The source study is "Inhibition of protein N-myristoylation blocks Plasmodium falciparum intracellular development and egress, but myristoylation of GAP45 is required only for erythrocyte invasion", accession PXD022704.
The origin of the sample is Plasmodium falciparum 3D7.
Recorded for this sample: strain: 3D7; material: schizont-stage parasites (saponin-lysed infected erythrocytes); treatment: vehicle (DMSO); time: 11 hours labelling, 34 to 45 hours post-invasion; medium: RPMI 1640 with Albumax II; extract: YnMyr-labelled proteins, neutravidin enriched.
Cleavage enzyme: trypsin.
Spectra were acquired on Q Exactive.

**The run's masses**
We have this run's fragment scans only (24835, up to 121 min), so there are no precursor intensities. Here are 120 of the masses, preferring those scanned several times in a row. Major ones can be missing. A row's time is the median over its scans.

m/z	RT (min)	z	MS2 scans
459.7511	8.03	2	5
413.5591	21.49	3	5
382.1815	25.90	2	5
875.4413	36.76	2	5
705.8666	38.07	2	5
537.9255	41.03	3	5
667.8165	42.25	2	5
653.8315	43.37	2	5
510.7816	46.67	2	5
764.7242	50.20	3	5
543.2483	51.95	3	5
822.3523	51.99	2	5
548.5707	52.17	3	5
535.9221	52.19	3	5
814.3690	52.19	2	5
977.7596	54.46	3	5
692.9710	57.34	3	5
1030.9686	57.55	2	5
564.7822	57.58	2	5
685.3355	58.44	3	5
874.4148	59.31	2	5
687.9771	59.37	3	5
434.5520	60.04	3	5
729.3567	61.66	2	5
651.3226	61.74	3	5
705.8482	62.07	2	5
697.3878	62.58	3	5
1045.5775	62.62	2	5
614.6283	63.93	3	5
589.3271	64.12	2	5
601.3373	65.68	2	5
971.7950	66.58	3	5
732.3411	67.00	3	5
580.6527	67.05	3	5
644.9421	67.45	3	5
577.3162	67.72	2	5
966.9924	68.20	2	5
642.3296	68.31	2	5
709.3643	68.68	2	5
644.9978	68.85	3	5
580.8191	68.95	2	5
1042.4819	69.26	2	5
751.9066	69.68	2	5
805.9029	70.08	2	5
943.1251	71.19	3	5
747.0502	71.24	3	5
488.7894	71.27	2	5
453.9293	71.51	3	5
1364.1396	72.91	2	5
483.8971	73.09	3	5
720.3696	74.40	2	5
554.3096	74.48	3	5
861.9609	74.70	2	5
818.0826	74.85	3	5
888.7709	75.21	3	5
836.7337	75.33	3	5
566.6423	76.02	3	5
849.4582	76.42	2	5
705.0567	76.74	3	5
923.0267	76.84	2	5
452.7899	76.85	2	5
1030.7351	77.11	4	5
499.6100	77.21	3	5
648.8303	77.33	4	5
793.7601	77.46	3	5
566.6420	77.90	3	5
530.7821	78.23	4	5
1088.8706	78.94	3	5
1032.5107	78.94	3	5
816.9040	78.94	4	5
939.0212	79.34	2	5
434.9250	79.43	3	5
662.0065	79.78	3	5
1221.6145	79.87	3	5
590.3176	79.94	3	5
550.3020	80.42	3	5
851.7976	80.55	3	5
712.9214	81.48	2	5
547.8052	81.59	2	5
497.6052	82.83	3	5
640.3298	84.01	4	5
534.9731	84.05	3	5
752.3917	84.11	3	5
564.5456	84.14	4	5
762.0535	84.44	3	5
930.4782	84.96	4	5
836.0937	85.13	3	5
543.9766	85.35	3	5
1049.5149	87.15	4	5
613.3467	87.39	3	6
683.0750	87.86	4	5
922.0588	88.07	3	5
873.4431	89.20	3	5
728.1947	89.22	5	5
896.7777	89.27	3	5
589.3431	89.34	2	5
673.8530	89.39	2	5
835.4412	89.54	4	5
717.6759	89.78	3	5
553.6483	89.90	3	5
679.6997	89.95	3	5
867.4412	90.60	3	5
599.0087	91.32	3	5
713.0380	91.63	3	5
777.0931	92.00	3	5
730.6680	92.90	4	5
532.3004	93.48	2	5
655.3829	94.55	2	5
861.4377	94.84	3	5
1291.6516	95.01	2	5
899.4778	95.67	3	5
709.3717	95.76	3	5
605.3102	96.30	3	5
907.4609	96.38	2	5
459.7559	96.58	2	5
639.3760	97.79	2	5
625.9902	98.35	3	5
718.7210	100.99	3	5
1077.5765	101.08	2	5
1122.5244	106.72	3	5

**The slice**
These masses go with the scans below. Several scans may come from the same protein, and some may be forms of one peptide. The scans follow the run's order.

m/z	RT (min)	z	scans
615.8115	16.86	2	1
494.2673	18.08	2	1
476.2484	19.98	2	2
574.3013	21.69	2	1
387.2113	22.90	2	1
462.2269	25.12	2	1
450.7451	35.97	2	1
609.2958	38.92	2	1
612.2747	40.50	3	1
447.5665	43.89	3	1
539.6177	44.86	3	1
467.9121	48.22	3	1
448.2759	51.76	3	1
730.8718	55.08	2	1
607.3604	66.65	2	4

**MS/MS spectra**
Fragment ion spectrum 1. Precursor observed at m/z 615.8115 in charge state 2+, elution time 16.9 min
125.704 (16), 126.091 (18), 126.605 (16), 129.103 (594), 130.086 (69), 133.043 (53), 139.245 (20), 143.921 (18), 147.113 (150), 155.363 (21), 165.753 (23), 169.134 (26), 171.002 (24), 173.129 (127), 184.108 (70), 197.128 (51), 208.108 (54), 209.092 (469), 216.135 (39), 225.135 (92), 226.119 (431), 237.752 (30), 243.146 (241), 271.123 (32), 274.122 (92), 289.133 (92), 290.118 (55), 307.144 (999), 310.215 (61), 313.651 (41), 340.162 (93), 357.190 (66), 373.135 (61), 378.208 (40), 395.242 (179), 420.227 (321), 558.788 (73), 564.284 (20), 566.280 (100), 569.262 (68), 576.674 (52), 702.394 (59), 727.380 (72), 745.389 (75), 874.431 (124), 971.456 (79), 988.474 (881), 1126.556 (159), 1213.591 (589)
Labelled peaks: 147.11: y1 +K, 307.14: y2 +C(+57.02), 420.23: y3 +I, 745.39: y6 +EPV, 874.43: y7 +E, 988.47: y8 +N, 558.79: y9²⁺ +K, 243.15: b2 +NK, 357.19: b3 +N, 129.10: y1-H2O, 130.09: y1-NH3, 289.13: y2-H2O, 290.12: y2-NH3, 727.38: y6-H2O, 971.46: y8-NH3, 225.14: b2-H2O, 226.12: b2-NH3, 340.16: b3-NH3, 169.13: internal PV-CO, 197.13: internal PV, 274.12: internal IC(+57.02), 310.22: internal PVI, 373.14: internal NEE, 133.04: Imm-C(cam)
Best candidate: NKNEEPVIC(+57.02)K
How sure: 0.99
From: Surface protein P113 (P113, Q8ILP3)

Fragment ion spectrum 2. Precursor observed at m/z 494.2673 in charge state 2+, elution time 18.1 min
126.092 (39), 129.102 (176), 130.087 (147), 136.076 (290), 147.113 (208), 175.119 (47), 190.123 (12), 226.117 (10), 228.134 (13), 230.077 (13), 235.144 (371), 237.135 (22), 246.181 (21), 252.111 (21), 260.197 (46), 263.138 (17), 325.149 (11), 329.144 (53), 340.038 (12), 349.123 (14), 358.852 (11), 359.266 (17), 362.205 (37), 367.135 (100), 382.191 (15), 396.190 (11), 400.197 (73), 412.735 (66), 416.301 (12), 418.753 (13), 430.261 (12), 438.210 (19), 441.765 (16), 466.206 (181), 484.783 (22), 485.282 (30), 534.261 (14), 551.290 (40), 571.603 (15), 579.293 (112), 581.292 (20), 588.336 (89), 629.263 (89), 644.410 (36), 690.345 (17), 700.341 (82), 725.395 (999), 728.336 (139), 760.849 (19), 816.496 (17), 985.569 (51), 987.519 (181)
Labelled peaks: 147.11: y1 +K, 260.20: y2 +I, 359.27: y3 +V, 588.34: y5 +ND, 725.40: y6 +H, 412.74: y7²⁺ +V, 263.14: b2 +YV, 400.20: b3 +H, 629.26: b5 +ND, 728.34: b6 +V, 129.10: y1-H2O, 130.09: y1-NH3, 382.19: b3-H2O, 235.14: a2, 700.34: a6, 230.08: internal ND, 237.14: internal VH, 252.11: internal HN, 329.14: internal NDV, 367.14: internal HND, 466.21: internal VHND, 136.08: Imm-Y
Best candidate: YVHNDVIK
How sure: 0.99
From: Surface protein P113 (P113, Q8ILP3)

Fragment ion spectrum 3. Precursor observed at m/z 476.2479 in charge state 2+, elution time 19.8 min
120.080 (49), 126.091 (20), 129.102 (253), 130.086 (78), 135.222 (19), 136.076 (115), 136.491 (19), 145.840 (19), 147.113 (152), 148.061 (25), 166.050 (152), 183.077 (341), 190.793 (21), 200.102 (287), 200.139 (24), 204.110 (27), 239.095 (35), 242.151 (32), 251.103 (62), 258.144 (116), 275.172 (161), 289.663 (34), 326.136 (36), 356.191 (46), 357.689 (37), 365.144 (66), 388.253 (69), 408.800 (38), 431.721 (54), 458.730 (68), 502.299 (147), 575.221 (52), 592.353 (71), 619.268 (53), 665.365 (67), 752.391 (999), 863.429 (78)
Labelled peaks: 147.11: y1 +K, 275.17: y2 +Q, 388.25: y3 +L, 502.30: y4 +N, 665.37: y5 +Y, 752.39: y6 +S, 200.10: b2 +AQ, 129.10: y1-H2O, 130.09: y1-NH3, 258.14: y2-NH3, 863.43: y7-NH3, 431.72: y7-H2O²⁺, 183.08: b2-NH3, 242.15: internal LQ, 251.10: internal SY, 356.19: internal NLQ, 365.14: internal SYN, 136.08: Imm-Y
Best candidate: AQSYNLQK
How sure: 0.99
From: Surface protein P113 (P113, Q8ILP3)

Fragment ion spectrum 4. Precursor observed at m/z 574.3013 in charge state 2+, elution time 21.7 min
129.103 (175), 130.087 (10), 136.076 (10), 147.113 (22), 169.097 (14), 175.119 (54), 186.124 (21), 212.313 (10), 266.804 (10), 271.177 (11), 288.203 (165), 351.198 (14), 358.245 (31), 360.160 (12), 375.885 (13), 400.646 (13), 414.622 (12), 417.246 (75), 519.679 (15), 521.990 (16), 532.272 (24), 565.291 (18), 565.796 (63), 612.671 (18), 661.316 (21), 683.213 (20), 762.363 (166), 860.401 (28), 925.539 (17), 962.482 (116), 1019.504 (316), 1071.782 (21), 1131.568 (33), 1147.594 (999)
Labelled peaks: 175.12: y1 +R, 288.20: y2 +L, 417.25: y3 +E, 532.27: y4 +D, 661.32: y5 +E, 762.36: y6 +T, 962.48: y8 +SI, 1019.50: y9 +G, 186.12: b2 +KG, 860.40: b8, 271.18: y2-NH3, 169.10: b2-NH3, 565.29: precursor-H2O²⁺, 1147.59: precursor
Best candidate: KGSITEDELR
How sure: 0.99
From: Surface protein P113 (P113, Q8ILP3)

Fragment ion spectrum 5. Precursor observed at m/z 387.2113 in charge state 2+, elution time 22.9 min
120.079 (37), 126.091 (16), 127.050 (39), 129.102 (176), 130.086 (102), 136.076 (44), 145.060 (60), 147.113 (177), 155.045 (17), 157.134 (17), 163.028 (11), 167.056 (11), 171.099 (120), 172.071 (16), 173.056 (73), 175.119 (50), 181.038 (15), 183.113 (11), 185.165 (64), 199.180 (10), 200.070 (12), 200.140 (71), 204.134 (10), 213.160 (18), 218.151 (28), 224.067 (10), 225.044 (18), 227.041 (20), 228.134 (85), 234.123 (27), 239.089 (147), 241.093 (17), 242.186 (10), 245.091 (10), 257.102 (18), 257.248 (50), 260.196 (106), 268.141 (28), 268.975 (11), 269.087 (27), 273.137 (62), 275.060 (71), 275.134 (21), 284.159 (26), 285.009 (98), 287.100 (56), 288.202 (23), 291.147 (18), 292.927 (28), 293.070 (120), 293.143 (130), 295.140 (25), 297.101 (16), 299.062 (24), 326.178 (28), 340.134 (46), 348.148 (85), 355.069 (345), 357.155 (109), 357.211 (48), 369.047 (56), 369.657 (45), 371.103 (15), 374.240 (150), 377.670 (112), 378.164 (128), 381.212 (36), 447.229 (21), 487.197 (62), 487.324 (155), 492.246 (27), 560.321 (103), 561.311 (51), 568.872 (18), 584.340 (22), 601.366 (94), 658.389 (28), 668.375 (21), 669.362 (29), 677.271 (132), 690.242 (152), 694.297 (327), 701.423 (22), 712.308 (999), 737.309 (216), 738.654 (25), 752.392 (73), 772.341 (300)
Labelled peaks: 147.11: y1 +K, 260.20: y2 +I, 374.24: y3 +N, 487.32: y4 +I, 601.37: y5 +N, 658.39: y6 +G, 173.06: b2 +DG, 287.10: b3 +N, 129.10: y1-H2O, 130.09: y1-NH3, 242.19: y2-H2O, 357.21: y3-NH3, 584.34: y5-NH3, 155.05: b2-H2O, 269.09: b3-H2O, 145.06: a2
Best candidate: DGNINIK
How sure: 0.95
From: Surface protein P113 (P113, Q8ILP3)

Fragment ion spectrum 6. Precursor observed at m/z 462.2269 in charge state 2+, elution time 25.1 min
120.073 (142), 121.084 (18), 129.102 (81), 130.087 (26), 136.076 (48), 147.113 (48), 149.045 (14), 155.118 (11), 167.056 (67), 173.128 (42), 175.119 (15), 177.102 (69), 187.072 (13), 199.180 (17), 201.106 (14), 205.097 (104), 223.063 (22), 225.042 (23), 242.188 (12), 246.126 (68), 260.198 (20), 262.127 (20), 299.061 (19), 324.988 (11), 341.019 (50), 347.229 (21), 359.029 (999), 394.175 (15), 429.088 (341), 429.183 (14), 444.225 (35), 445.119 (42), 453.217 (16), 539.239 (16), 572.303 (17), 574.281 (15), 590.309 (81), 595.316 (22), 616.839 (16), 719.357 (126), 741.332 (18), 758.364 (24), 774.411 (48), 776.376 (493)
Labelled peaks: 147.11: y1 +K, 260.20: y2 +L, 347.23: y3 +S, 590.31: y5 +EN, 719.36: y6 +E, 776.38: y7 +G, 205.10: b2 +FG, 129.10: y1-H2O, 130.09: y1-NH3, 242.19: y2-H2O, 572.30: y5-H2O, 758.36: y7-H2O, 177.10: a2, 453.22: precursor-H2O²⁺
Best candidate: FGEENSLK
How sure: 0.99
From: Surface protein P113 (P113, Q8ILP3)

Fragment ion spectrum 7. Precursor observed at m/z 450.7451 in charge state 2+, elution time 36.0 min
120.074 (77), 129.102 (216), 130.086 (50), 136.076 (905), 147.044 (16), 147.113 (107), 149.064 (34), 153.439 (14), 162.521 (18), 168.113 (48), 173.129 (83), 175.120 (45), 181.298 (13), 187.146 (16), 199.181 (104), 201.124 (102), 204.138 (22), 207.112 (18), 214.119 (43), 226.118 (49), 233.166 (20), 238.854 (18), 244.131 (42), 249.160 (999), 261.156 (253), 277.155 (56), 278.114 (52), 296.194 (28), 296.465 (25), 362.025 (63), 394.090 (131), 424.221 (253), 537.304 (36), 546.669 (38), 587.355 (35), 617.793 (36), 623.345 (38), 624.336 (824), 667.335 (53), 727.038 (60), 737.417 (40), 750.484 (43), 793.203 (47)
Labelled peaks: 147.11: y1 +K, 261.16: y2 +N, 424.22: y3 +Y, 537.30: y4 +L, 624.34: y5 +S, 737.42: y6 +I, 277.16: b2 +YI, 129.10: y1-H2O, 130.09: y1-NH3, 244.13: y2-NH3, 249.16: a2, 173.13: internal IS-CO, 201.12: internal IS, 278.11: internal YN, 136.08: Imm-Y
Best candidate: YISLYNK
How sure: 0.99
From: Surface protein P113 (P113, Q8ILP3)

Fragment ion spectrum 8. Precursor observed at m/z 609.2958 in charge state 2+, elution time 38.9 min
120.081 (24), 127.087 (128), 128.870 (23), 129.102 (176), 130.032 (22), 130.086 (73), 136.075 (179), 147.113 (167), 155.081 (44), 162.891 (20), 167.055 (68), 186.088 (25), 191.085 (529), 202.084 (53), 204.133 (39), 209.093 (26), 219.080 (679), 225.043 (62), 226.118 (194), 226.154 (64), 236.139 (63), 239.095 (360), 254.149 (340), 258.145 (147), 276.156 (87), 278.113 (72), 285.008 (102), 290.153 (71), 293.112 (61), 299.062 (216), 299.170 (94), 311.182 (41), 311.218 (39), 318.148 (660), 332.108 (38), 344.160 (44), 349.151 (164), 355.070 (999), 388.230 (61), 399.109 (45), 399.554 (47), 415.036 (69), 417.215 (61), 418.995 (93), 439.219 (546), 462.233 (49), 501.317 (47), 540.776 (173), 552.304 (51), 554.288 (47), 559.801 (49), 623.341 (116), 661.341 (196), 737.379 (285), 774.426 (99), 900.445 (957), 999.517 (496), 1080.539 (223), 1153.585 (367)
Labelled peaks: 147.11: y1 +K, 276.16: y2 +E, 439.22: y3 +Y, 552.30: y4 +L, 623.34: y5 +A, 737.38: y6 +N, 900.45: y7 +Y, 999.52: y8 +V, 219.08: b2 +M(+15.99)A, 318.15: b3 +V, 129.10: y1-H2O, 130.09: y1-NH3, 258.15: y2-H2O, 155.08: b2-CH4SO, 254.15: b3-CH4SO, 417.22: b4-CH4SO, 191.09: a2, 290.15: a3, 186.09: internal NA, 278.11: internal YN, 293.11: internal YE, 299.17: internal NAL, 349.15: internal YNA, 462.23: internal YNAL, 136.08: Imm-Y
Best candidate: M(+15.99)AVYNALYEK
How sure: 0.99
From: Surface protein P113 (P113, Q8ILP3)
Probable second peptide in the scan: NSDELC(+57.02)IVNR [z=2] - 202.08: b2, 388.23: y3, 501.32: y4, 661.34: y5, 774.43: y6

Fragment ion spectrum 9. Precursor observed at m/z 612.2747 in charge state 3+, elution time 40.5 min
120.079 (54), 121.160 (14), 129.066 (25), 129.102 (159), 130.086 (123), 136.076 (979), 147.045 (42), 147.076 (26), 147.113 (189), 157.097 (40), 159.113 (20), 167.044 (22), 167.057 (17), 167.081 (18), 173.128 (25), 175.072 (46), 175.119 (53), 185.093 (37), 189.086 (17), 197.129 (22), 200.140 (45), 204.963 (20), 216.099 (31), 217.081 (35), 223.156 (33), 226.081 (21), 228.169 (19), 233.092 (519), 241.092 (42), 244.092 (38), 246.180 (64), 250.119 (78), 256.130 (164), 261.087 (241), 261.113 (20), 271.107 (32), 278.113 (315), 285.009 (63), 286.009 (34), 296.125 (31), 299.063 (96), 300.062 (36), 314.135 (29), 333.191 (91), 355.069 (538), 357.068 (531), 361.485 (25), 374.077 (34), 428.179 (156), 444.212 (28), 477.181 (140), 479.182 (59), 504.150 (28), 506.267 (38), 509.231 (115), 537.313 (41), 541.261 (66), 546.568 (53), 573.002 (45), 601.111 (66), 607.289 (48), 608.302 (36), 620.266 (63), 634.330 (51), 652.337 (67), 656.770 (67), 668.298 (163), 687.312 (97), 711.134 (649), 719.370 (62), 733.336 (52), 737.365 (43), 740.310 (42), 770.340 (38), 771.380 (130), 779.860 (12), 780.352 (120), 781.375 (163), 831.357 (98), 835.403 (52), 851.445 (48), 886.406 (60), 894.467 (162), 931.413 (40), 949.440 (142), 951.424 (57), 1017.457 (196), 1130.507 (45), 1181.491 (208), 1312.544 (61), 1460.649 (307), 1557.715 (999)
Labelled peaks: 147.11: y1 +K, 246.18: y2 +V, 506.27: y4 +EM, 634.33: y5 +Q, 771.38: y6 +H, 886.41: y7 +D, 1017.46: y8 +M, 509.23: y8²⁺, 687.31: y11²⁺ +ENI, 1460.65: y12 +S, 1557.72: y13 +P, 278.11: b2 +YN, 129.10: y1-H2O, 130.09: y1-NH3, 228.17: y2-H2O, 770.34: y13-H2O²⁺, 261.09: b2-NH3, 931.41: b8-H2O, 1312.54: b11-NH3, 656.77: b11-NH3²⁺, 250.12: a2, 157.10: internal PS-CO, 167.08: internal PS-H2O, 185.09: internal PS, 189.09: internal SE-CO, 216.10: internal EN-CO, 217.08: internal SE, 226.08: internal EN-H2O, 244.09: internal EN, 296.13: internal PSE-H2O, 314.14: internal PSE, 428.18: internal NPSE, 541.26: internal PSENI, 136.08: Imm-Y
Best candidate: YNPSENIMDHQEMVK
How sure: 0.99
From: Surface protein P113 (P113, Q8ILP3)

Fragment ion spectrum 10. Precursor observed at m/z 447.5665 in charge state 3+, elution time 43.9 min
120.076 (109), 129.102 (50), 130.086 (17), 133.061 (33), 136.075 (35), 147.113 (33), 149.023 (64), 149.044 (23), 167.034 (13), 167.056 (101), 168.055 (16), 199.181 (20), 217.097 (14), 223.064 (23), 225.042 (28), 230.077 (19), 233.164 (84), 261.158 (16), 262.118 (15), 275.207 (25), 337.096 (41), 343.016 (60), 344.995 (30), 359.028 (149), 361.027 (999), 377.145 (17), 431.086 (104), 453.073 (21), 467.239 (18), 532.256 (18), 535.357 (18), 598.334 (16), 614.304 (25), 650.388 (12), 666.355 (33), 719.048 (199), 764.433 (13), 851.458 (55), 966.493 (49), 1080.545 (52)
Labelled peaks: 147.11: y1 +K, 275.21: y2 +K, 535.36: y4 +FL, 650.39: y5 +D, 764.43: y6 +N, 851.46: y7 +S, 966.49: y8 +D, 1080.55: y9 +N, 614.30: y10²⁺ +F, 261.16: b2 +LF, 129.10: y1-H2O, 130.09: y1-NH3, 532.26: y9-NH3²⁺, 233.16: a2
Best candidate: LFNDSNDFLKK
How sure: 0.99
From: Surface protein P113 (P113, Q8ILP3)

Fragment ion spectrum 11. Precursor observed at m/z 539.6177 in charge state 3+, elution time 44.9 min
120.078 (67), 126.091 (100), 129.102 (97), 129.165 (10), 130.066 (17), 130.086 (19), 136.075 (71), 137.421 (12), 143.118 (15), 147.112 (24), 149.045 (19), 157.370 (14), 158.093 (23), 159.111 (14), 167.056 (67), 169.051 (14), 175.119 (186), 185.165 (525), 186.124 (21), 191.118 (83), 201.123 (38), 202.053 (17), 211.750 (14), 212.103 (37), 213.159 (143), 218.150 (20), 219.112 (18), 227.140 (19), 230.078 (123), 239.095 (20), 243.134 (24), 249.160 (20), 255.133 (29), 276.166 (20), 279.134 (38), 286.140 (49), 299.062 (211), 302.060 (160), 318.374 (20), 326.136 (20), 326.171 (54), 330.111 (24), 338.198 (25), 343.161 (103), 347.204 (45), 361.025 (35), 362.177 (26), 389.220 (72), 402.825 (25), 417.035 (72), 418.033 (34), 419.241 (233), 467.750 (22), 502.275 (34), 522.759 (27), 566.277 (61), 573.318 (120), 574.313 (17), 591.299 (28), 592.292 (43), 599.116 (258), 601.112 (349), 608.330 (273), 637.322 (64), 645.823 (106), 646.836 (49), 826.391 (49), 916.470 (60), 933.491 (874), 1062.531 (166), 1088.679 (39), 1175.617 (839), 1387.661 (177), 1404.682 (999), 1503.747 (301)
Labelled peaks: 175.12: y1 +R, 608.33: y4 +NYR, 362.18: y5²⁺ +D, 933.49: y7 +PL, 1062.53: y8 +E, 1175.62: y9 +L, 645.82: y10²⁺ +D, 1404.68: y11 +N, 1503.75: y12 +V, 213.16: b2 +IV, 158.09: y1-NH3, 591.30: y4-NH3, 916.47: y7-NH3, 522.76: y8-H2O²⁺, 1387.66: y11-NH3, 185.17: a2, 230.08: internal ND, 243.13: internal LE, 326.17: internal PLD, 343.16: internal NDL, 136.08: Imm-Y
Best candidate: IVNDLEPLDNYRR
How sure: 0.99
From: Surface protein P113 (P113, Q8ILP3)

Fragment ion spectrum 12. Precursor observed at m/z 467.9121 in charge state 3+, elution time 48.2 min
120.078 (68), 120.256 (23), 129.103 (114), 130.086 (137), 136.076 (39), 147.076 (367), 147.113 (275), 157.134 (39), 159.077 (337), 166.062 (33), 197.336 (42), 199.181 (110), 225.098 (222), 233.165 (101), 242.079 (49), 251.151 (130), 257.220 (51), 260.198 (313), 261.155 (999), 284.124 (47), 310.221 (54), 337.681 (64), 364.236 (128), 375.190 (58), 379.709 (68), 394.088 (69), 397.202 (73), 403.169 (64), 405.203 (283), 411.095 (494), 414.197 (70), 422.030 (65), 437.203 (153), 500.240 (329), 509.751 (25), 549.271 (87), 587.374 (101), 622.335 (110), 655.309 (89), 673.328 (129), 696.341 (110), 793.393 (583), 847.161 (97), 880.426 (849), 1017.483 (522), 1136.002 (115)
Labelled peaks: 147.11: y1 +K, 260.20: y2 +I, 549.27: y4 +C(+57.02)E, 696.34: y5 +F, 793.39: y6 +P, 397.20: y6²⁺, 880.43: y7 +S, 1017.48: y8 +H, 622.34: y10²⁺ +LL, 159.08: b2 +SA, 129.10: y1-H2O, 130.09: y1-NH3, 500.24: y8-H2O²⁺, 225.10: internal HS, 251.15: internal LH, 364.24: internal LLH, 403.17: internal C(+57.02)EI
Best candidate: SALLHSPFC(+57.02)EIK
How sure: 0.99
From: Surface protein P113 (P113, Q8ILP3)

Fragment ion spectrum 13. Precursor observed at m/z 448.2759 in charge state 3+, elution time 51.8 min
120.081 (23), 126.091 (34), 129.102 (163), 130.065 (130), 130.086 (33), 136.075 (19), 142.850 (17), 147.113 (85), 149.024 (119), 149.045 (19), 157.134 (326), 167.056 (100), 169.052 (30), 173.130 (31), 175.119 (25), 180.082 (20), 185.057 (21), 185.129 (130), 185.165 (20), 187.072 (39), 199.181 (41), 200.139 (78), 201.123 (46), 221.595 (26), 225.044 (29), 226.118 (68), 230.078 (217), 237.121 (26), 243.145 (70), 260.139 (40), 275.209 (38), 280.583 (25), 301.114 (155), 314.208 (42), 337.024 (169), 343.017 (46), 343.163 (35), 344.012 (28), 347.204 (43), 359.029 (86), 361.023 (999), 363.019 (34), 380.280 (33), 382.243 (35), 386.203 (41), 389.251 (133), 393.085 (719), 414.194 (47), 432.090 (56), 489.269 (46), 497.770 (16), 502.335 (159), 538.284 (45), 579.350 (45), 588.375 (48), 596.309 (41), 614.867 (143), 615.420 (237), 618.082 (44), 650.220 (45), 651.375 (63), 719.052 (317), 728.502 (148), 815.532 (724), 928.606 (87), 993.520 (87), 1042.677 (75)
Labelled peaks: 147.11: y1 +K, 275.21: y2 +K, 389.25: y3 +N, 502.34: y4 +L, 615.42: y5 +L, 728.50: y6 +L, 815.53: y7 +S, 579.35: y10²⁺ +DNI, 614.87: y11²⁺ +A, 185.13: b2 +LA, 414.19: b4 +DN, 129.10: y1-H2O, 130.09: y1-NH3, 596.31: b6-H2O, 157.13: a2, 386.20: a4, 301.11: internal ADN, 314.21: internal ISL, 343.16: internal DNI
Best candidate: LADNISLLLNKK with an M+1 precursor
How sure: 0.99
From: Surface protein P113 (P113, Q8ILP3)

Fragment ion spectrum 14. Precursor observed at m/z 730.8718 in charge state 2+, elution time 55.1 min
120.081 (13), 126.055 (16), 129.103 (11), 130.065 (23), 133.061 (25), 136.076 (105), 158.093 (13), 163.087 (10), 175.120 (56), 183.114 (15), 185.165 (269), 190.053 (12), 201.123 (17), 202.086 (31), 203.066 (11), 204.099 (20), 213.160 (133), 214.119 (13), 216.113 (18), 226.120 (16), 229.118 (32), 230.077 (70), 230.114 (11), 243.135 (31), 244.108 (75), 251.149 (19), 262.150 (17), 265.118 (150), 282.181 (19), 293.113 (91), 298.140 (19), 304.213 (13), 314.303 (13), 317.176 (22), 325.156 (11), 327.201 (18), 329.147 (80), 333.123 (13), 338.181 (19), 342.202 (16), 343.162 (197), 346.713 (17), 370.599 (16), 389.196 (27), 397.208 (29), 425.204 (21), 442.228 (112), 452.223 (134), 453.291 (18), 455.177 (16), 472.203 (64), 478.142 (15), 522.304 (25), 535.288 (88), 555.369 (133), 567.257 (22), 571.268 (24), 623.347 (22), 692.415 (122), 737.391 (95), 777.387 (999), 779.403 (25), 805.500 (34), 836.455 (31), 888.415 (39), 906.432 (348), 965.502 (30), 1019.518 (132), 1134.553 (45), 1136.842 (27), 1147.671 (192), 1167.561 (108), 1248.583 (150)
Compared with scan 11, the neutral mass is about 156.10 Da lighter. The peaks in common include that scan's b2 and y1. Moved by the same mass: that scan's y4 to 452.22 (y3 here), y7 to 777.39 (y6 here), y8 to 906.43 (y7 here), y9 to 1019.52 (y8 here), y11 to 1248.58 (y10 here).
Labelled peaks: 175.12: y1 +R, 338.18: y2 +Y, 452.22: y3 +N, 567.26: y4 +D, 777.39: y6 +PL, 389.20: y6²⁺, 906.43: y7 +E, 1019.52: y8 +L, 1134.55: y9 +D, 1248.58: y10 +N, 213.16: b2 +IV, 327.20: b3 +N, 442.23: b4 +D, 158.09: y1-NH3, 888.42: y7-H2O, 425.20: b4-NH3, 185.17: a2, 201.12: internal DL-CO, 214.12: internal VN, 229.12: internal DL, 230.08: internal ND, 243.14: internal LE, 329.15: internal VND, 343.16: internal NDL, 472.20: internal NDLE, 136.08: Imm-Y
Best candidate: IVNDLEPLDNYR
How sure: 0.99
From: Surface protein P113 (P113, Q8ILP3)
Probable second peptide in the scan: YESDEVNTFLSR [z=2] - 262.15: y2, 293.11: b2, 522.30: y4, 623.35: y5, 737.39: y6, 965.50: y8, 1167.56: y10

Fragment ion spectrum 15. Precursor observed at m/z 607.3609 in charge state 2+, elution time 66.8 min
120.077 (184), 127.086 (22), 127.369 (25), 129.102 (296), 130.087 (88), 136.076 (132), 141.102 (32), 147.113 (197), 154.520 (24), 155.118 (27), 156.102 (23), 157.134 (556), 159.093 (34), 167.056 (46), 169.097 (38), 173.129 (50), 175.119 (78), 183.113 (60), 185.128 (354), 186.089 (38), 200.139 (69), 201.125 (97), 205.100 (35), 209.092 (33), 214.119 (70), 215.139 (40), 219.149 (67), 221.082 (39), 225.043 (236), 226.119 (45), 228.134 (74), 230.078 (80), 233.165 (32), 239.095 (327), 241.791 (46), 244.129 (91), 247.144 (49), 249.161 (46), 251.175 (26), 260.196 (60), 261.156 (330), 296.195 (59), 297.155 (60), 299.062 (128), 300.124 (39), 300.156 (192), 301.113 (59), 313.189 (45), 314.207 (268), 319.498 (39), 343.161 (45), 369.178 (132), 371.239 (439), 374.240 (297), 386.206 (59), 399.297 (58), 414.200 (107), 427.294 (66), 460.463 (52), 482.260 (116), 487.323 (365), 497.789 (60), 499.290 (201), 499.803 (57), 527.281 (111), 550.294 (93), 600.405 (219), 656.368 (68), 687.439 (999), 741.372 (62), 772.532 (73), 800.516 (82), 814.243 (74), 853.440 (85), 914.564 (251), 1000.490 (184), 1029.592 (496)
Labelled peaks: 147.11: y1 +K, 261.16: y2 +N, 374.24: y3 +L, 487.32: y4 +L, 600.41: y5 +L, 687.44: y6 +S, 800.52: y7 +I, 914.56: y8 +N, 1029.59: y9 +D, 185.13: b2 +LA, 300.16: b3 +D, 414.20: b4 +N, 527.28: b5 +I, 129.10: y1-H2O, 130.09: y1-NH3, 244.13: y2-NH3, 157.13: a2, 386.21: a4, 499.29: a5, 173.13: internal IS-CO, 183.11: internal IS-H2O, 200.14: internal NI-CO, 201.13: internal IS, 228.13: internal NI, 230.08: internal DN, 296.20: internal ISL-H2O, 301.11: internal ADN, 314.21: internal ISL, 343.16: internal DNI, 427.29: internal ISLL
Best candidate: LADNISLLLNK
How sure: 0.99
From: Surface protein P113 (P113, Q8ILP3)

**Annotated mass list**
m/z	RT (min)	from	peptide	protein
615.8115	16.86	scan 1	NKNEEPVIC(+57.02)K	P113
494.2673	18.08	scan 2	YVHNDVIK	P113
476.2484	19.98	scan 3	AQSYNLQK	P113
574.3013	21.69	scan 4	KGSITEDELR	P113
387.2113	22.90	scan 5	DGNINIK	P113
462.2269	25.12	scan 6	FGEENSLK	P113
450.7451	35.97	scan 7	YISLYNK	P113
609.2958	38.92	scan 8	M(+15.99)AVYNALYEK	P113
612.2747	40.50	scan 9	YNPSENIMDHQEMVK	P113
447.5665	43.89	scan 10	LFNDSNDFLKK	P113
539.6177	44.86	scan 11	IVNDLEPLDNYRR	P113
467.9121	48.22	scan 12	SALLHSPFC(+57.02)EIK	P113
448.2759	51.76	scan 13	LADNISLLLNKK with an M+1 precursor	P113
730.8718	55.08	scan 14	IVNDLEPLDNYR	P113
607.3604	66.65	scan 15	LADNISLLLNK	P113

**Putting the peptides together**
- Scans 1, 2, 3, 4, 5, 6, 7, 8, 9, 10, 11, 12, 13, 14 and 15: 15 peptides of Surface protein P113 (P113, Q8ILP3). These scans cover residues 23-38, 140-168, 357-368, 444-450, 487-524 and 641-669 of its 969 residues.